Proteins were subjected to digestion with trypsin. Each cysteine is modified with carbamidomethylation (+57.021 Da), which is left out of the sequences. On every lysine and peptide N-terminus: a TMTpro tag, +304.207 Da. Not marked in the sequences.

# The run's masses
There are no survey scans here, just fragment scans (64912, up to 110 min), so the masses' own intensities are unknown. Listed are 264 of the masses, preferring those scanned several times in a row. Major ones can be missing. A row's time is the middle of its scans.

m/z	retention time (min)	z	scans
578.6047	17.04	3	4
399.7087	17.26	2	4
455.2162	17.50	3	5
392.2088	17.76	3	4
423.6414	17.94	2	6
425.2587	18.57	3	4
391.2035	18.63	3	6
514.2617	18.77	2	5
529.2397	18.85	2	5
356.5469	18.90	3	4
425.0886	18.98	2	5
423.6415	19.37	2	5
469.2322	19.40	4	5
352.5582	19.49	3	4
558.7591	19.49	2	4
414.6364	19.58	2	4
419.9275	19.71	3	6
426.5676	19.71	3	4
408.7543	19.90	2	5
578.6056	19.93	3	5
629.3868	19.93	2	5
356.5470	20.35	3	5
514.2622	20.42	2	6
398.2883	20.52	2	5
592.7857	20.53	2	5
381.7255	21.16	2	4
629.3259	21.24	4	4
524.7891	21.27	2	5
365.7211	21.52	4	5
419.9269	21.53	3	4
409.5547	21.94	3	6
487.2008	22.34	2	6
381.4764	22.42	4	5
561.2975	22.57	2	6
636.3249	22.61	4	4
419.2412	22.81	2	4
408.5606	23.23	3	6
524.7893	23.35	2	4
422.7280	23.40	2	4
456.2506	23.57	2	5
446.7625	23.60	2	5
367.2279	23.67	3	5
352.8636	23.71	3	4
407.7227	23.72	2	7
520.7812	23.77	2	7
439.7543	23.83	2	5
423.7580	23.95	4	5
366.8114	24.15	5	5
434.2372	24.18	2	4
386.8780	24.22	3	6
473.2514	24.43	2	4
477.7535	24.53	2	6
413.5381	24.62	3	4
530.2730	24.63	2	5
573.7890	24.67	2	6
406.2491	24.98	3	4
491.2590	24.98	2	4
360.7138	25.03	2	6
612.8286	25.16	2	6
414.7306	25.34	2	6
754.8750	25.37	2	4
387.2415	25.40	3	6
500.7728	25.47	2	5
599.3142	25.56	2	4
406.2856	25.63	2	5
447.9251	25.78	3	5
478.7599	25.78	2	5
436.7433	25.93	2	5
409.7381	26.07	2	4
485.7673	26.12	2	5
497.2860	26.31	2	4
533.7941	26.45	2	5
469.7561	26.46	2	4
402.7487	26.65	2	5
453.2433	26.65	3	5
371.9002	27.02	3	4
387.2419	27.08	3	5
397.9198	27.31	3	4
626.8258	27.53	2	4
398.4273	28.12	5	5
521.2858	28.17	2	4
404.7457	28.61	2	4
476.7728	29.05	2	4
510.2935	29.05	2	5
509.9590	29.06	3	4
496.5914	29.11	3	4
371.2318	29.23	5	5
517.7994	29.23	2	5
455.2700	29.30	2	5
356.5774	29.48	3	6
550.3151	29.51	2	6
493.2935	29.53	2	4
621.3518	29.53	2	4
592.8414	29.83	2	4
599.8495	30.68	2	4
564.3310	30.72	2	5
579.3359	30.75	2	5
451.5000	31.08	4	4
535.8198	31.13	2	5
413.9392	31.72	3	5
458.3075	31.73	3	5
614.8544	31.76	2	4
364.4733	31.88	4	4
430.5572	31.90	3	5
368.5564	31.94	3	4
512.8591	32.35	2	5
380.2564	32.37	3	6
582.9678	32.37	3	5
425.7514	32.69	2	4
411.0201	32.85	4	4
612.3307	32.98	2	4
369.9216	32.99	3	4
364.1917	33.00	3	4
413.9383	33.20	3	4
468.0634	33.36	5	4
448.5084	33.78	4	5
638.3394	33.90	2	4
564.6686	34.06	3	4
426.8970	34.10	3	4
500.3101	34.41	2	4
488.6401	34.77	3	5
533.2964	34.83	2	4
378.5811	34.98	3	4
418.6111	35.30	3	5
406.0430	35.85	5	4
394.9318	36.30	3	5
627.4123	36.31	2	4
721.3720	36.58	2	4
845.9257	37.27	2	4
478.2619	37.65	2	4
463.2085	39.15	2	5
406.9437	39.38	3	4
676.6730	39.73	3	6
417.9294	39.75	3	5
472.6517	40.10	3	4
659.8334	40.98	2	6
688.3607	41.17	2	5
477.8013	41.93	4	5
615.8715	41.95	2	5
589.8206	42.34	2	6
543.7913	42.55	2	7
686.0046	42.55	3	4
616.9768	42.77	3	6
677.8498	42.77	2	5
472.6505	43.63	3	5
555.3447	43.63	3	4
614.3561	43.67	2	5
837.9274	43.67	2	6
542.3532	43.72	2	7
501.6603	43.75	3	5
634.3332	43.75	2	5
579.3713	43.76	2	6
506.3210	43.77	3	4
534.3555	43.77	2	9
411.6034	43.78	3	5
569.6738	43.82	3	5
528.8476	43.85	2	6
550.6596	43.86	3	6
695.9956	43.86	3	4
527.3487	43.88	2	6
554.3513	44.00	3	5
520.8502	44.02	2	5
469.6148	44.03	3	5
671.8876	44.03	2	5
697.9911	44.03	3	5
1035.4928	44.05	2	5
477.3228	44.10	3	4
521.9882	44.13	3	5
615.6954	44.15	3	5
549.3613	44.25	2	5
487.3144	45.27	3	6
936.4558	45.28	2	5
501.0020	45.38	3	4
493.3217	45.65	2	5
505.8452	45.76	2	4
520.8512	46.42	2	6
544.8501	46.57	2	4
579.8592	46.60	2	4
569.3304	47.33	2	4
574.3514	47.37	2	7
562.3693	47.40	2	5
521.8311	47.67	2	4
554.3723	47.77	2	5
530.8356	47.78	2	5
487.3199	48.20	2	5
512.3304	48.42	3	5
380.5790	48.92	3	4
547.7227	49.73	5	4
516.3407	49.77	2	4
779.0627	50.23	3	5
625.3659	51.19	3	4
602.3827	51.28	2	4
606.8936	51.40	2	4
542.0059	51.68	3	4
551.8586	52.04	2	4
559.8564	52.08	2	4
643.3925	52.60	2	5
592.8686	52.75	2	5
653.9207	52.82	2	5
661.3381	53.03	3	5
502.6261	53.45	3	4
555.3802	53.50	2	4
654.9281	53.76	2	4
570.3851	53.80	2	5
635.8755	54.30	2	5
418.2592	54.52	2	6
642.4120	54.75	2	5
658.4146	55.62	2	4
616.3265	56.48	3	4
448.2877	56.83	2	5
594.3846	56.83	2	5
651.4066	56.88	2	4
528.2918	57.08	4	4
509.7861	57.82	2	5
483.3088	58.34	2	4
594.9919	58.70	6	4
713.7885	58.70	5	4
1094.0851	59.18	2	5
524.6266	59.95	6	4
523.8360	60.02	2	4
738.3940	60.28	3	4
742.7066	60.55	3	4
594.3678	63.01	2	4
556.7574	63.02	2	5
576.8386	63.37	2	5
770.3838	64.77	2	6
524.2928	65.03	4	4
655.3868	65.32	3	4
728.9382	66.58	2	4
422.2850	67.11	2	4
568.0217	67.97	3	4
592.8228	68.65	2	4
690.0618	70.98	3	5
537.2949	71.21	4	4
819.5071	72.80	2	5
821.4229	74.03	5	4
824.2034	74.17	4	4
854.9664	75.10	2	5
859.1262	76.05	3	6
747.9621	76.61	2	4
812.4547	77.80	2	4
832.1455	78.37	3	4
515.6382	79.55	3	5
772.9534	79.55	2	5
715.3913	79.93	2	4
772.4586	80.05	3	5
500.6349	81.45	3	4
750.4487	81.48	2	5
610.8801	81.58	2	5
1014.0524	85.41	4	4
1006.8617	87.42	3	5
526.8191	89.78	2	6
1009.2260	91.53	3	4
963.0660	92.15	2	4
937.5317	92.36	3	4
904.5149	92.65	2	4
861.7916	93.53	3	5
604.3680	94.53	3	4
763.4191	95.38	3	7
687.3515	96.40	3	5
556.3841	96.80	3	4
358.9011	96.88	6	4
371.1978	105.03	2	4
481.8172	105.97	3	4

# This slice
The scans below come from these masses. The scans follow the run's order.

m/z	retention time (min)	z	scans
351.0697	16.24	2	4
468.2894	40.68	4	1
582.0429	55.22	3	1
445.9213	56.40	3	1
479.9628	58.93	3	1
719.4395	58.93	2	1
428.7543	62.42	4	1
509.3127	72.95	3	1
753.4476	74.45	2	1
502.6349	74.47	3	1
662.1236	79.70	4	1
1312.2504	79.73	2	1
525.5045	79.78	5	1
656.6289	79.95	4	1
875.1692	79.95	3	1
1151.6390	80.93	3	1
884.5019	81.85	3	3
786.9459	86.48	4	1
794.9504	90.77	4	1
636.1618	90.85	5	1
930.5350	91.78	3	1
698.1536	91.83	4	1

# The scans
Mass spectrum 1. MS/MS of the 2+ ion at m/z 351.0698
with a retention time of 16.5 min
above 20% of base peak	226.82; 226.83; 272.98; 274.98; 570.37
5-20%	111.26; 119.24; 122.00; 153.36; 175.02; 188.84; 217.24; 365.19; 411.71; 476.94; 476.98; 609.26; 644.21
Ion assignments: none
Candidates, best first: none found

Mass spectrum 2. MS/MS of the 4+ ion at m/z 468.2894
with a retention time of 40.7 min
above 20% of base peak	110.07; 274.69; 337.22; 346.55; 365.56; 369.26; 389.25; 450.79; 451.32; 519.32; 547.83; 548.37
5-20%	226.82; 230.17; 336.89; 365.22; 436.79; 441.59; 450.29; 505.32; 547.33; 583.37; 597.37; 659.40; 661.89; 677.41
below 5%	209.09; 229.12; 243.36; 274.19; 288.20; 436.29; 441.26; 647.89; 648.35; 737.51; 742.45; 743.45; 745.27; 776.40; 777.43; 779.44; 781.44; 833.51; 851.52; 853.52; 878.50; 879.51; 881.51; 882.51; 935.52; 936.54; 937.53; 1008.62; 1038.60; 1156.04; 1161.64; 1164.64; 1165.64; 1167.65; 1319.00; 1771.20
Ion assignments:
451.32,y1
548.37,y2
274.69,y2^2+
677.41,y3
833.51,y5
737.51,b1
369.26,b1^2+
450.79,b2^2+
519.32,b3^2+
346.55,b3^3+
547.83,b4^2+
365.56,b4^3+
597.37,b5^2+
661.89,b6^2+
441.59,b6^3+
659.40,y3-H2O
229.12,int. VE
110.07,Imm-H
Candidates, best first:
1. KYHGVEPK | 99%

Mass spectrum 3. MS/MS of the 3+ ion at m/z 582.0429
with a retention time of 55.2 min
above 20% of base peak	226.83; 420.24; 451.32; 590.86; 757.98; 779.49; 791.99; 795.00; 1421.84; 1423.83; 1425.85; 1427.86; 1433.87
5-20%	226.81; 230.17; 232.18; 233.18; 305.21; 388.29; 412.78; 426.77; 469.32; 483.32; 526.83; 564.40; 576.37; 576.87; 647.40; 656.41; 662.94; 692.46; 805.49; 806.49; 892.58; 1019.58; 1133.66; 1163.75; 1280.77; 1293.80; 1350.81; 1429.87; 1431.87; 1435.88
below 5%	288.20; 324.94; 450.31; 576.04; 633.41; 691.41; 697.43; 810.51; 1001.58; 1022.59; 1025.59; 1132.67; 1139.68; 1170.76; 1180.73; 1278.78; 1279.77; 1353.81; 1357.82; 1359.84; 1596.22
Ion assignments:
451.32,y1
564.40,y2
692.46,y3
779.49,y4
892.58,y5
662.94,y6^2+
420.24,b1
426.77,b2^2+
483.32,b3^2+
526.83,b4^2+
1180.73,b5
590.86,b5^2+
1293.80,b6
647.40,b6^2+
576.04,parent-H2O^3+
576.37,parent-NH3^3+
305.21,tag ion
Candidates, best first:
1. DKLSQIK | 65%
2. DKLSQLK | 35%

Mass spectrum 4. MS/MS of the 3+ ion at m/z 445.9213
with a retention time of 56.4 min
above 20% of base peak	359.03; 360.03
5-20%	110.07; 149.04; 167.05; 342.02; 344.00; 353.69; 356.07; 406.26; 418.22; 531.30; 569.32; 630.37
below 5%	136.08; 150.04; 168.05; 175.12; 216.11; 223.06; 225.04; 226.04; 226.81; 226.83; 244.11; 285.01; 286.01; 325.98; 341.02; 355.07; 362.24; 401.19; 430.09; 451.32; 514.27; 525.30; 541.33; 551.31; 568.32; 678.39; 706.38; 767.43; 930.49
Ion assignments:
175.12,y1
418.22,y3
531.30,y4
630.37,y5
767.43,y6
930.49,y7
406.26,b1
569.32,b2
706.38,b3
353.69,b3^2+
401.19,y3-NH3
514.27,y4-NH3
551.31,b2-H2O
541.33,a2
678.39,a3
110.07,Imm-H
136.08,Imm-Y
Candidates, best first:
1. TYHVIGWR | 99%

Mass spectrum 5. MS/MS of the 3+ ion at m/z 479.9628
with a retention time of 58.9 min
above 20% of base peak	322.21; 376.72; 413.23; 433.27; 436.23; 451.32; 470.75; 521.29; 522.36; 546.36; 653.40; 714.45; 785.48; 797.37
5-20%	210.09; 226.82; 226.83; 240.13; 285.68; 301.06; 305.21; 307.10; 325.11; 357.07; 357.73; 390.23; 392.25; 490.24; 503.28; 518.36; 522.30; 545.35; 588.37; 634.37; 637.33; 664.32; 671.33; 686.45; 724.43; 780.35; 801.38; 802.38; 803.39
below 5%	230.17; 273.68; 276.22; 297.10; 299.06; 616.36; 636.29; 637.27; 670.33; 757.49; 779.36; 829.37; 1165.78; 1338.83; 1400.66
Ion assignments:
451.32,y1
522.36,y2
653.40,y3
724.43,y4
433.27,b1
546.36,b2
714.45,b4
785.48,b5
518.36,a2
686.45,a4
757.49,a5
240.13,int. PAA
305.21,tag ion
Candidates, best first:
1. QLPAAMAK | 99%

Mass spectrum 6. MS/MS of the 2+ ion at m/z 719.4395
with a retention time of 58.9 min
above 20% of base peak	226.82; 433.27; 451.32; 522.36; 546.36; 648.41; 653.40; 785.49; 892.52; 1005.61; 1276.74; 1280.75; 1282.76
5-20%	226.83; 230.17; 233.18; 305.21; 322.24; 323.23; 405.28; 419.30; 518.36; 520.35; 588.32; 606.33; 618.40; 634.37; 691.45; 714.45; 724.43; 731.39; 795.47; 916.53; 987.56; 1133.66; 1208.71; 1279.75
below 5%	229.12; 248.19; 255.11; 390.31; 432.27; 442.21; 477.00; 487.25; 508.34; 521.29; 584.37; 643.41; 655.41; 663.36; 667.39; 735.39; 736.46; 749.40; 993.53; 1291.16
The same neutral mass as scan 5, at another charge and at about the same time. Recurring here: scan 5's b1, b2, b4, b5, y1, y2, y3 and y4.
Ion assignments:
451.32,y1
522.36,y2
653.40,y3
724.43,y4
795.47,y5
892.52,y6
1005.61,y7
433.27,b1
546.36,b2
643.41,b3
714.45,b4
785.49,b5
916.53,b6
987.56,b7
405.28,a1
518.36,a2
442.21,int. PAAMA
305.21,tag ion
Candidates, best first:
1. QLPAAMAK | 99%

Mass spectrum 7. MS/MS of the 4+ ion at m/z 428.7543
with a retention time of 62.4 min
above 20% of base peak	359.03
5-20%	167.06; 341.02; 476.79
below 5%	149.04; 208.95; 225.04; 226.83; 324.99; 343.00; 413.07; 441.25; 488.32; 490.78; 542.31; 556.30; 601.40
Ion assignments:
488.32,y4
601.40,y5
441.25,b5^2+
490.78,b6^2+
556.30,b7^2+
Candidates, best first:
1. HRPEGVMLSILR | 90%

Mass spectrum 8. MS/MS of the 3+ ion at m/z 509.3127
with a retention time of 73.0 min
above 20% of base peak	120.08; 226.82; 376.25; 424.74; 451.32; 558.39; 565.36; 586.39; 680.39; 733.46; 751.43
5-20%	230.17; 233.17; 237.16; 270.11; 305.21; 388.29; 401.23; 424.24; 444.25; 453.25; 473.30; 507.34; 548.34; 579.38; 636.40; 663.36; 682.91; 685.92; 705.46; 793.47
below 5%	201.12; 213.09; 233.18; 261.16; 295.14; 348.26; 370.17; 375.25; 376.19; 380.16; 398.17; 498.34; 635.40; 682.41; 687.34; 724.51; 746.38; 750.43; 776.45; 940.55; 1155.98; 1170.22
Ion assignments:
451.32,y1
565.36,y2
680.39,y3
793.47,y4
376.25,b1
473.30,b2
586.39,b3
733.46,b4
548.34,y2-NH3
663.36,y3-NH3
776.45,y4-NH3
348.26,a1
558.39,a3
705.46,a4
233.17,int. IF-CO
261.16,int. IF
376.19,int. FLD
120.08,Imm-F
305.21,tag ion
Candidates, best first:
1. APIFLDNK | 99%

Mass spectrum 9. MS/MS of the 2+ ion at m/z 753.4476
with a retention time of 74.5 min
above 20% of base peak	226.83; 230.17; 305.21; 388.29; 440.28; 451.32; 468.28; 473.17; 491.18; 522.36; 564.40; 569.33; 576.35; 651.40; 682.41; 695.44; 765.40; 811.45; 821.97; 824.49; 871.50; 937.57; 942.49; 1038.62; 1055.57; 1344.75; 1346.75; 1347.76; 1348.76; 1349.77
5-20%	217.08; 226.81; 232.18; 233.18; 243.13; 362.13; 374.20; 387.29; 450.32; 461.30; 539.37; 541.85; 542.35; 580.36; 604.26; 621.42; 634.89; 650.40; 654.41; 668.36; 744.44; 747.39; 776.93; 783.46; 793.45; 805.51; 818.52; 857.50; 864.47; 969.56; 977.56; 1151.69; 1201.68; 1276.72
Ion assignments:
451.32,y1
564.40,y2
695.44,y3
824.49,y4
937.57,y5
1038.62,y6
468.28,b1
569.33,b2
682.41,b3
811.45,b4
942.49,b5
1055.57,b6
440.28,a1
654.41,a3
783.46,a4
744.44,parent-H2O^2+
305.21,tag ion
Candidates, best first:
1. YTLEMIK | 99%

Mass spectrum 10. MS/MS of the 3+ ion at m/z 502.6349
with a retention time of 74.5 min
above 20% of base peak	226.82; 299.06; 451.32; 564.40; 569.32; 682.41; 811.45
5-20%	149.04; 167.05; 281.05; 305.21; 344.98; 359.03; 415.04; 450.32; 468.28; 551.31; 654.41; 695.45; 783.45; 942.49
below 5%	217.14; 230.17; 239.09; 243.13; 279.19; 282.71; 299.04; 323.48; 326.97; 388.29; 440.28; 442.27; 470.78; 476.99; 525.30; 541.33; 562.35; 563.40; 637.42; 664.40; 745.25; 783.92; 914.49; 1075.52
The same neutral mass as scan 9, in a different charge state and at about the same time. Recurring here: that scan's b1, b2, b3, b4, b5, y1, y2 and y3.
Ion assignments:
451.32,y1
564.40,y2
282.71,y2^2+
695.45,y3
468.28,b1
569.32,b2
682.41,b3
811.45,b4
942.49,b5
551.31,b2-H2O
664.40,b3-H2O
440.28,a1
541.33,a2
654.41,a3
783.45,a4
243.13,int. LE
305.21,tag ion
Candidates, best first:
1. YTLEMIK | 99%

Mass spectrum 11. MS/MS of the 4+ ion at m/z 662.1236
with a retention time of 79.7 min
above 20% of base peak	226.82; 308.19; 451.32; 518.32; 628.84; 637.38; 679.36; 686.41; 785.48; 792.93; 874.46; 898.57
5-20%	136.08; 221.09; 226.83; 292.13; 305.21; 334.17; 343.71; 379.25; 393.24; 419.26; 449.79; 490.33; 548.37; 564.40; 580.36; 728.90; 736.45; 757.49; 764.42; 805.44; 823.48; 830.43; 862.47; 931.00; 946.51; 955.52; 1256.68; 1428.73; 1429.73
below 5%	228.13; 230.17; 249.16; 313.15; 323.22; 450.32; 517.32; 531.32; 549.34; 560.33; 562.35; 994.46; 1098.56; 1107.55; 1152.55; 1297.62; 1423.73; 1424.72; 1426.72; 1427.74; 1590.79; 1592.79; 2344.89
Ion assignments: none
Candidates, best first: no confident match

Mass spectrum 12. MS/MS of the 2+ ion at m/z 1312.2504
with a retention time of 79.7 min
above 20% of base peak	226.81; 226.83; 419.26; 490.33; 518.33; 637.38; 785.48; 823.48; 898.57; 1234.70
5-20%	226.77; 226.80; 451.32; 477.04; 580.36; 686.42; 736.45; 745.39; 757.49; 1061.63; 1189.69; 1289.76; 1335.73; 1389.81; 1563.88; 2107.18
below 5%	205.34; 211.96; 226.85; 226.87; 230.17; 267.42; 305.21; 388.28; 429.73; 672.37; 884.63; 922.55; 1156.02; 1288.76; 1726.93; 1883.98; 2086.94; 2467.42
Ion assignments:
451.32,y1
580.36,y2
637.38,y3
736.45,y4
823.48,y5
922.55,y6
1234.70,y9
1335.73,y10
419.26,b1
518.33,b2
686.42,b4
785.48,b5
898.57,b6
1061.63,b7
1189.69,b9
1288.76,b10
1389.81,b11
490.33,a2
757.49,a5
305.21,tag ion
Candidates, best first:
1. NVPAVIYGAVTPTNVSVGEK | 99%

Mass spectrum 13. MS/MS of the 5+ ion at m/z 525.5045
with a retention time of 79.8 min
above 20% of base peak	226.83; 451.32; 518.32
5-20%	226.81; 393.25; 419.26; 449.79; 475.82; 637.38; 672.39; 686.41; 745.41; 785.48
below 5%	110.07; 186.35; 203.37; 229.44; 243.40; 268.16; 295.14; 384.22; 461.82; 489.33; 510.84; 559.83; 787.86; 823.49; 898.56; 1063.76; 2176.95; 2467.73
Same neutral mass as scan 12, at another charge and at about the same time. Recurring here: that scan's b1, b2, b4, b5, b6, y1, y3 and y5.
Ion assignments:
451.32,y1
637.38,y3
823.49,y5
419.26,b1
518.32,b2
686.41,b4
785.48,b5
898.56,b6
268.16,int. VPA
Candidates, best first:
1. NVPAVIYGAVTPTNVSVGEK | 90%

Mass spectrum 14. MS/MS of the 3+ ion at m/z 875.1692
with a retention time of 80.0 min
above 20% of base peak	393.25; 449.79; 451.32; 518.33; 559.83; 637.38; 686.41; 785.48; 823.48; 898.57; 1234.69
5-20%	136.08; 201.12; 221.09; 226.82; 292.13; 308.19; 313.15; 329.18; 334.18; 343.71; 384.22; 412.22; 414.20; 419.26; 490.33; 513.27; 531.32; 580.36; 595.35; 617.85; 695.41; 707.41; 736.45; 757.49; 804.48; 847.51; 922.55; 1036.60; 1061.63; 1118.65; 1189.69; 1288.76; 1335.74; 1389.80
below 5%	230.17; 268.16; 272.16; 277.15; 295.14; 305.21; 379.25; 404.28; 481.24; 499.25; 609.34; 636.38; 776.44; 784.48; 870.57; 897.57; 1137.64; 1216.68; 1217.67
Same neutral mass as scan 13, at another charge and at about the same time. Recurring here: scan 13's b1, b2, b4, b5, b6, y1, y3 and y5.
Ion assignments:
451.32,y1
580.36,y2
637.38,y3
736.45,y4
823.48,y5
922.55,y6
1036.60,y7
1137.64,y8
1234.69,y9
617.85,y9^2+
1335.74,y10
419.26,b1
518.33,b2
686.41,b4
785.48,b5
898.57,b6
1061.63,b7
1118.65,b8
1189.69,b9
1288.76,b10
1389.80,b11
1216.68,y9-H2O
1217.67,y9-NH3
609.34,y9-NH3^2+
490.33,a2
757.49,a5
870.57,a6
201.12,int. VT
221.09,int. YG
268.16,int. VPA
272.16,int. AVT
277.15,int. IY
292.13,int. YGA
295.14,int. PTN-H2O
313.15,int. PTN
329.18,int. GAVT
334.18,int. IYG
412.22,int. PTNV
414.20,int. TPTN
499.25,int. PTNVS
136.08,Imm-Y
305.21,tag ion
Candidates, best first:
1. NVPAVIYGAVTPTNVSVGEK | 99%

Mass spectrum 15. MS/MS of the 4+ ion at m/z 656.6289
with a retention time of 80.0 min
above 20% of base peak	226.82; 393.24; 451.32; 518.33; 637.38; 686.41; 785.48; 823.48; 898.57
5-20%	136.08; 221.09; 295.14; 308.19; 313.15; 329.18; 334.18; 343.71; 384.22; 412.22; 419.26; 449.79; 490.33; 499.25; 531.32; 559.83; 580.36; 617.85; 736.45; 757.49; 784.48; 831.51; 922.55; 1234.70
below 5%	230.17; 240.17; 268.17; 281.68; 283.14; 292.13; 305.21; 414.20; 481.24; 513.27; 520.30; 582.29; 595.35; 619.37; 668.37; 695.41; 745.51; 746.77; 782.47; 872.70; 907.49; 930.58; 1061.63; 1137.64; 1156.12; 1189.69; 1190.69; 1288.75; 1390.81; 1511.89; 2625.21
The same neutral mass as scan 12, in a different charge state and at about the same time. The peaks in common include scan 12's b10, y1, y2, y3, y4, y5, y6 and y9.
Ion assignments:
451.32,y1
580.36,y2
637.38,y3
736.45,y4
823.48,y5
922.55,y6
1137.64,y8
1234.70,y9
617.85,y9^2+
668.37,y10^2+
419.26,b1
518.33,b2
686.41,b4
785.48,b5
898.57,b6
1061.63,b7
1189.69,b9
1288.75,b10
281.68,y2-H2O^2+
619.37,y3-H2O
490.33,a2
757.49,a5
221.09,int. YG
268.17,int. VPA
292.13,int. YGA
295.14,int. PTN-H2O
313.15,int. PTN
329.18,int. GAVT
334.18,int. IYG
412.22,int. PTNV
414.20,int. TPTN
499.25,int. PTNVS
136.08,Imm-Y
305.21,tag ion
1190.69,b9 isotope
Candidates, best first:
1. NVPAVIYGAVTPTNVSVGEK | 99%

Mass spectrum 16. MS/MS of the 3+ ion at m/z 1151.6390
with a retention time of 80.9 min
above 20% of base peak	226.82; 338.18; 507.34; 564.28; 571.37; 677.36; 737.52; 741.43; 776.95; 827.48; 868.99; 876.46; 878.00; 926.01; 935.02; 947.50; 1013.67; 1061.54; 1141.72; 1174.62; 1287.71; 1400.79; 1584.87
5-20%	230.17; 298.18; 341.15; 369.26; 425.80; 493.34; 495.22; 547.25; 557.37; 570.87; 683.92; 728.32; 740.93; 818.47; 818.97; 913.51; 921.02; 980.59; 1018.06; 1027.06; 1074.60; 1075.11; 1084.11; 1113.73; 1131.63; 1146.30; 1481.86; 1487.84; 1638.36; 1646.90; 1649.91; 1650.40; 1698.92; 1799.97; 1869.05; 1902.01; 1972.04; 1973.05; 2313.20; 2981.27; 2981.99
Ion assignments:
338.18,y2
564.28,y4
677.36,y5
876.46,y7
947.50,y8
1061.54,y9
1174.62,y10
1287.71,y11
1400.79,y12
1584.87,y14
1698.92,y15
1799.97,y16
1972.04,y18
737.52,b1
369.26,b1^2+
425.80,b2^2+
1013.67,b3
507.34,b3^2+
1141.72,b4
571.37,b4^2+
683.92,b6^2+
1481.86,b7
741.43,b7^2+
776.95,b8^2+
827.48,b9^2+
878.00,b10^2+
1869.05,b11
935.02,b11^2+
1027.06,b13^2+
547.25,y4-NH3
818.47,b9-H2O^2+
868.99,b10-H2O^2+
926.01,b11-H2O^2+
1018.06,b13-H2O^2+
1074.60,b14-H2O^2+
1131.63,b15-NH3^2+
1113.73,a4
298.18,int. PSL
341.15,int. PQD
818.97,b9-H2O^2+ isotope
1075.11,b14-H2O^2+ isotope
1973.05,y18 isotope
Candidates, best first:
1. KLYQPQDATTNPSLILNAAQIPEYR | 99%

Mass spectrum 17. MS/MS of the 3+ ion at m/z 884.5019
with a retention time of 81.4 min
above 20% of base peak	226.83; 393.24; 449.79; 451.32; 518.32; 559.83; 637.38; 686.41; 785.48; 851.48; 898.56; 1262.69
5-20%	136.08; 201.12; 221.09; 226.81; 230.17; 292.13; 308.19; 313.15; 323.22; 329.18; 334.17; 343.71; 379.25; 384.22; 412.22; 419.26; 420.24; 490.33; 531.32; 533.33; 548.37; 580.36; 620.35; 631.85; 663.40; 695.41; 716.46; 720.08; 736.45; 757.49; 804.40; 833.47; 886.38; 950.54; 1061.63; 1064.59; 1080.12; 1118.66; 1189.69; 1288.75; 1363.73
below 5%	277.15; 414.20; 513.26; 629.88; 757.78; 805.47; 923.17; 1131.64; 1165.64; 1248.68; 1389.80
Against scan 15, the neutral mass is about 28.00 Da heavier. The peaks in common include scan 15's b6, b7, b9, b10, y1, y2, y3 and y4. Moved by the same mass, divided by the ion's charge: scan 15's y5 to 851.48, y6 to 950.54, y8 to 1165.64, y9 to 1262.69, y9^2+ to 631.85.
Ion assignments:
451.32,y1
580.36,y2
637.38,y3
736.45,y4
851.48,y5
950.54,y6
1064.59,y7
1165.64,y8
1262.69,y9
631.85,y9^2+
1363.73,y10
419.26,b1
518.32,b2
686.41,b4
785.48,b5
898.56,b6
1061.63,b7
1118.66,b8
1189.69,b9
1288.75,b10
1389.80,b11
620.35,y3-NH3
833.47,y5-H2O
490.33,a2
757.49,a5
201.12,int. VT
221.09,int. YG
277.15,int. IY
292.13,int. YGA
313.15,int. PTN
329.18,int. GAVT
334.17,int. IYG
412.22,int. PTNV
414.20,int. TPTN
136.08,Imm-Y
Candidates, best first:
1. NVPAVIYGAVTPTNVS(+27.99)VGEK | 90%

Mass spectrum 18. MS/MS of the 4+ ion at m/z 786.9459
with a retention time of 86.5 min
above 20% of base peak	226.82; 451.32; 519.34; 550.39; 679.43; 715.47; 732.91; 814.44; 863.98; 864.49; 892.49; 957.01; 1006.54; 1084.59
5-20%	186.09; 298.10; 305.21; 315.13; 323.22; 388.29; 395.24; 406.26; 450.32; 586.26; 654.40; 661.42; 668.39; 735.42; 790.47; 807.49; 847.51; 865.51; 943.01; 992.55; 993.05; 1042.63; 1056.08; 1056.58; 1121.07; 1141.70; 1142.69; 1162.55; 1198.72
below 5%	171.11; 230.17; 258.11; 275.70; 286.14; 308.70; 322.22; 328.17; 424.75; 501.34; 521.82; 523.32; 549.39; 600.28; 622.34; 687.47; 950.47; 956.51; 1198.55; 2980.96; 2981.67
Ion assignments:
451.32,y1
550.39,y2
275.70,y2^2+
679.43,y3
807.49,y4
406.26,b1
519.34,b2
715.47,b4
1042.63,b7
1141.70,b8
1198.72,b9
668.39,b10^2+
732.91,b11^2+
814.44,b12^2+
863.98,b13^2+
892.49,b14^2+
957.01,b15^2+
1006.54,b16^2+
1056.08,b17^2+
1084.59,b18^2+
661.42,y3-H2O
790.47,y4-NH3
395.24,y4-H2O^2+
501.34,b2-H2O
687.47,a4
171.11,int. GI
186.09,int. GQ
258.11,int. QE
286.14,int. VGE
315.13,int. GQE
328.17,int. VPM
305.21,tag ion
1056.58,b17^2+ isotope
Candidates, best first:
1. TIPVPMVVGHEYVGEVVGIGQEVK | 99%

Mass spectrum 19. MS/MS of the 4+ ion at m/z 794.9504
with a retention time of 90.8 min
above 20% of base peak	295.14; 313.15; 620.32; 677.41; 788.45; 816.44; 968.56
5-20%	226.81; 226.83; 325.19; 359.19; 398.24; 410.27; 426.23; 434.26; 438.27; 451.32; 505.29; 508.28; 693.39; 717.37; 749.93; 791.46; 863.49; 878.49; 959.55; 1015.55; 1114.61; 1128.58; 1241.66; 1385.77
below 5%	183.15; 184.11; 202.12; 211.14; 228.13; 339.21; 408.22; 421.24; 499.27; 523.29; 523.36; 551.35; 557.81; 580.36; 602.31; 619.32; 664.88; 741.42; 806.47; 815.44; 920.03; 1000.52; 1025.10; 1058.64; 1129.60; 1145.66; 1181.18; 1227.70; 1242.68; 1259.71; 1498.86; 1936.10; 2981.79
Ion assignments:
451.32,y1
580.36,y2
677.41,y3
339.21,y3^2+
791.46,y4
878.49,y5
1015.55,y6
508.28,y6^2+
1114.61,y7
557.81,y7^2+
1227.70,y8
664.88,y9^2+
1385.77,y10
693.39,y10^2+
1498.86,y11
749.93,y11^2+
806.47,y12^2+
863.49,y13^2+
920.03,y14^2+
1936.10,y15
968.56,y15^2+
1025.10,y16^2+
1181.18,y19^2+
434.26,b1
505.29,b2
620.32,b3
717.37,b4
816.44,b5
1000.52,b7
1128.58,b8
1241.66,b9
499.27,y6-H2O^2+
741.42,y11-NH3^2+
959.55,y15-H2O^2+
602.31,b3-H2O
788.45,a5
183.15,int. LP-CO
211.14,int. LP
228.13,int. LN
295.14,int. PSQ-H2O
313.15,int. PSQ
325.19,int. PLN
398.24,int. NLIG
426.23,int. PSQL
438.27,int. LPLN
523.29,int. PSQLP
551.35,int. PLNLI
Candidates, best first:
1. EADPVPSQLPLNLIGTLVHSNPEK | 99%

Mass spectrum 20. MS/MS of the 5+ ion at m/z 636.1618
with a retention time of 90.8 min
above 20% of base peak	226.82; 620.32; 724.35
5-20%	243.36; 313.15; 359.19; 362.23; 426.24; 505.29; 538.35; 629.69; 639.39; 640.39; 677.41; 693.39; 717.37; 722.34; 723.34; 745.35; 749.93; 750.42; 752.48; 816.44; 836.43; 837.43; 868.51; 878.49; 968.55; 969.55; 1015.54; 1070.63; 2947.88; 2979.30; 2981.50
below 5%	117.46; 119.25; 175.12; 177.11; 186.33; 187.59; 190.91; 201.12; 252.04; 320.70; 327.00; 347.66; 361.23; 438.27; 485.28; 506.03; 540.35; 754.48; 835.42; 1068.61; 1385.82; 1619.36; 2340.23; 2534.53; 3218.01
Same neutral mass as scan 19, in a different charge state and at about the same time. Recurring here: that scan's b4, b5, y3, y5, y6, y10^2+, y11^2+ and y15^2+.
Ion assignments:
677.41,y3
878.49,y5
1015.54,y6
693.39,y10^2+
749.93,y11^2+
968.55,y15^2+
505.29,b2
620.32,b3
717.37,b4
816.44,b5
313.15,int. PSQ
426.24,int. PSQL
438.27,int. LPLN
Candidates, best first:
1. EADPVPSQLPLNLIGTLVHSNPEK | 90%

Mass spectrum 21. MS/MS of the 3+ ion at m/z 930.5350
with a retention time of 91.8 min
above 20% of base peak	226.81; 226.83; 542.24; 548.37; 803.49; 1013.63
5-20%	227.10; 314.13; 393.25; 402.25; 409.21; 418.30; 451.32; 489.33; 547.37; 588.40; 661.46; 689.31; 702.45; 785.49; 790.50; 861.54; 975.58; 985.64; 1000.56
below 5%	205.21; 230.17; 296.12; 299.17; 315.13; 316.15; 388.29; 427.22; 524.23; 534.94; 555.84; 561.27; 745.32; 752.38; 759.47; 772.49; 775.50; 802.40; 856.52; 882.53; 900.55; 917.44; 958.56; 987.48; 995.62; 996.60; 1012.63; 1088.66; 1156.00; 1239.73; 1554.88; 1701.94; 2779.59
Ion assignments:
451.32,y1
548.37,y2
661.46,y3
790.50,y4
861.54,y5
975.58,y6
1088.66,y7
418.30,b1
489.33,b2
588.40,b3
702.45,b4
803.49,b5
900.55,b6
1013.63,b7
1239.73,b9
1554.88,b12
1701.94,b13
772.49,y4-H2O
958.56,y6-NH3
785.49,b5-H2O
882.53,b6-H2O
995.62,b7-H2O
996.60,b7-NH3
985.64,a7
227.10,int. PE
296.12,int. PES-H2O
299.17,int. LNA
314.13,int. PES
315.13,int. NAE
316.15,int. SLD
427.22,int. IPES
542.24,int. PESLD
689.31,int. PESLDF
Candidates, best first:
1. LAVNTPIPESLDFLNAELPK | 99%

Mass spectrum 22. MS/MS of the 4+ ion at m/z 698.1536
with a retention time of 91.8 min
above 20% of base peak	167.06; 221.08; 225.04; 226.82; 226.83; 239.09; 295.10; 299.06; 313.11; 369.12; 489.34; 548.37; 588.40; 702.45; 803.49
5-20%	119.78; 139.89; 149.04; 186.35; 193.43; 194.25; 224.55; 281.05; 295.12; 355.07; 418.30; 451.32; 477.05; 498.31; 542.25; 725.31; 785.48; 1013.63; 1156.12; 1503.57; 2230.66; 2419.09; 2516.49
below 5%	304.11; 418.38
Same neutral mass as scan 21, at another charge and at about the same time. Recurring here: that scan's b1, b2, b3, b4, b5, b7, y1 and y2.
Ion assignments:
451.32,y1
548.37,y2
418.30,b1
489.34,b2
588.40,b3
702.45,b4
803.49,b5
1013.63,b7
785.48,b5-H2O
542.25,int. PESLD
Candidates, best first:
1. LAVNTPIPESLDFLNAELPK | 90%

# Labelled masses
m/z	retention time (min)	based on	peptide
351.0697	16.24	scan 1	unknown
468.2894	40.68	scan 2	KYHGVEPK
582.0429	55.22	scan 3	DKLSQIK (I or L uncertain)
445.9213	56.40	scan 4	TYHVIGWR
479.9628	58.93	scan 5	QLPAAMAK
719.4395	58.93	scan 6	QLPAAMAK
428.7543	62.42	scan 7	HRPEGVMLSILR
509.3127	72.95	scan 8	APIFLDNK
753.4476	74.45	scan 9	YTLEMIK
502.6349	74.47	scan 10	YTLEMIK
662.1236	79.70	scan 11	unknown
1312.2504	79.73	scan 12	NVPAVIYGAVTPTNVSVGEK
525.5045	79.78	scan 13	NVPAVIYGAVTPTNVSVGEK
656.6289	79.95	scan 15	NVPAVIYGAVTPTNVSVGEK
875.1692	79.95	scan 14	NVPAVIYGAVTPTNVSVGEK
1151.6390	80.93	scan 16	KLYQPQDATTNPSLILNAAQIPEYR
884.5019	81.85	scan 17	NVPAVIYGAVTPTNVS(+27.99)VGEK
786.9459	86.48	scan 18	TIPVPMVVGHEYVGEVVGIGQEVK
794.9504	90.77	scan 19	EADPVPSQLPLNLIGTLVHSNPEK
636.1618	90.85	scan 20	EADPVPSQLPLNLIGTLVHSNPEK
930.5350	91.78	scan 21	LAVNTPIPESLDFLNAELPK
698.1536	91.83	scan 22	LAVNTPIPESLDFLNAELPK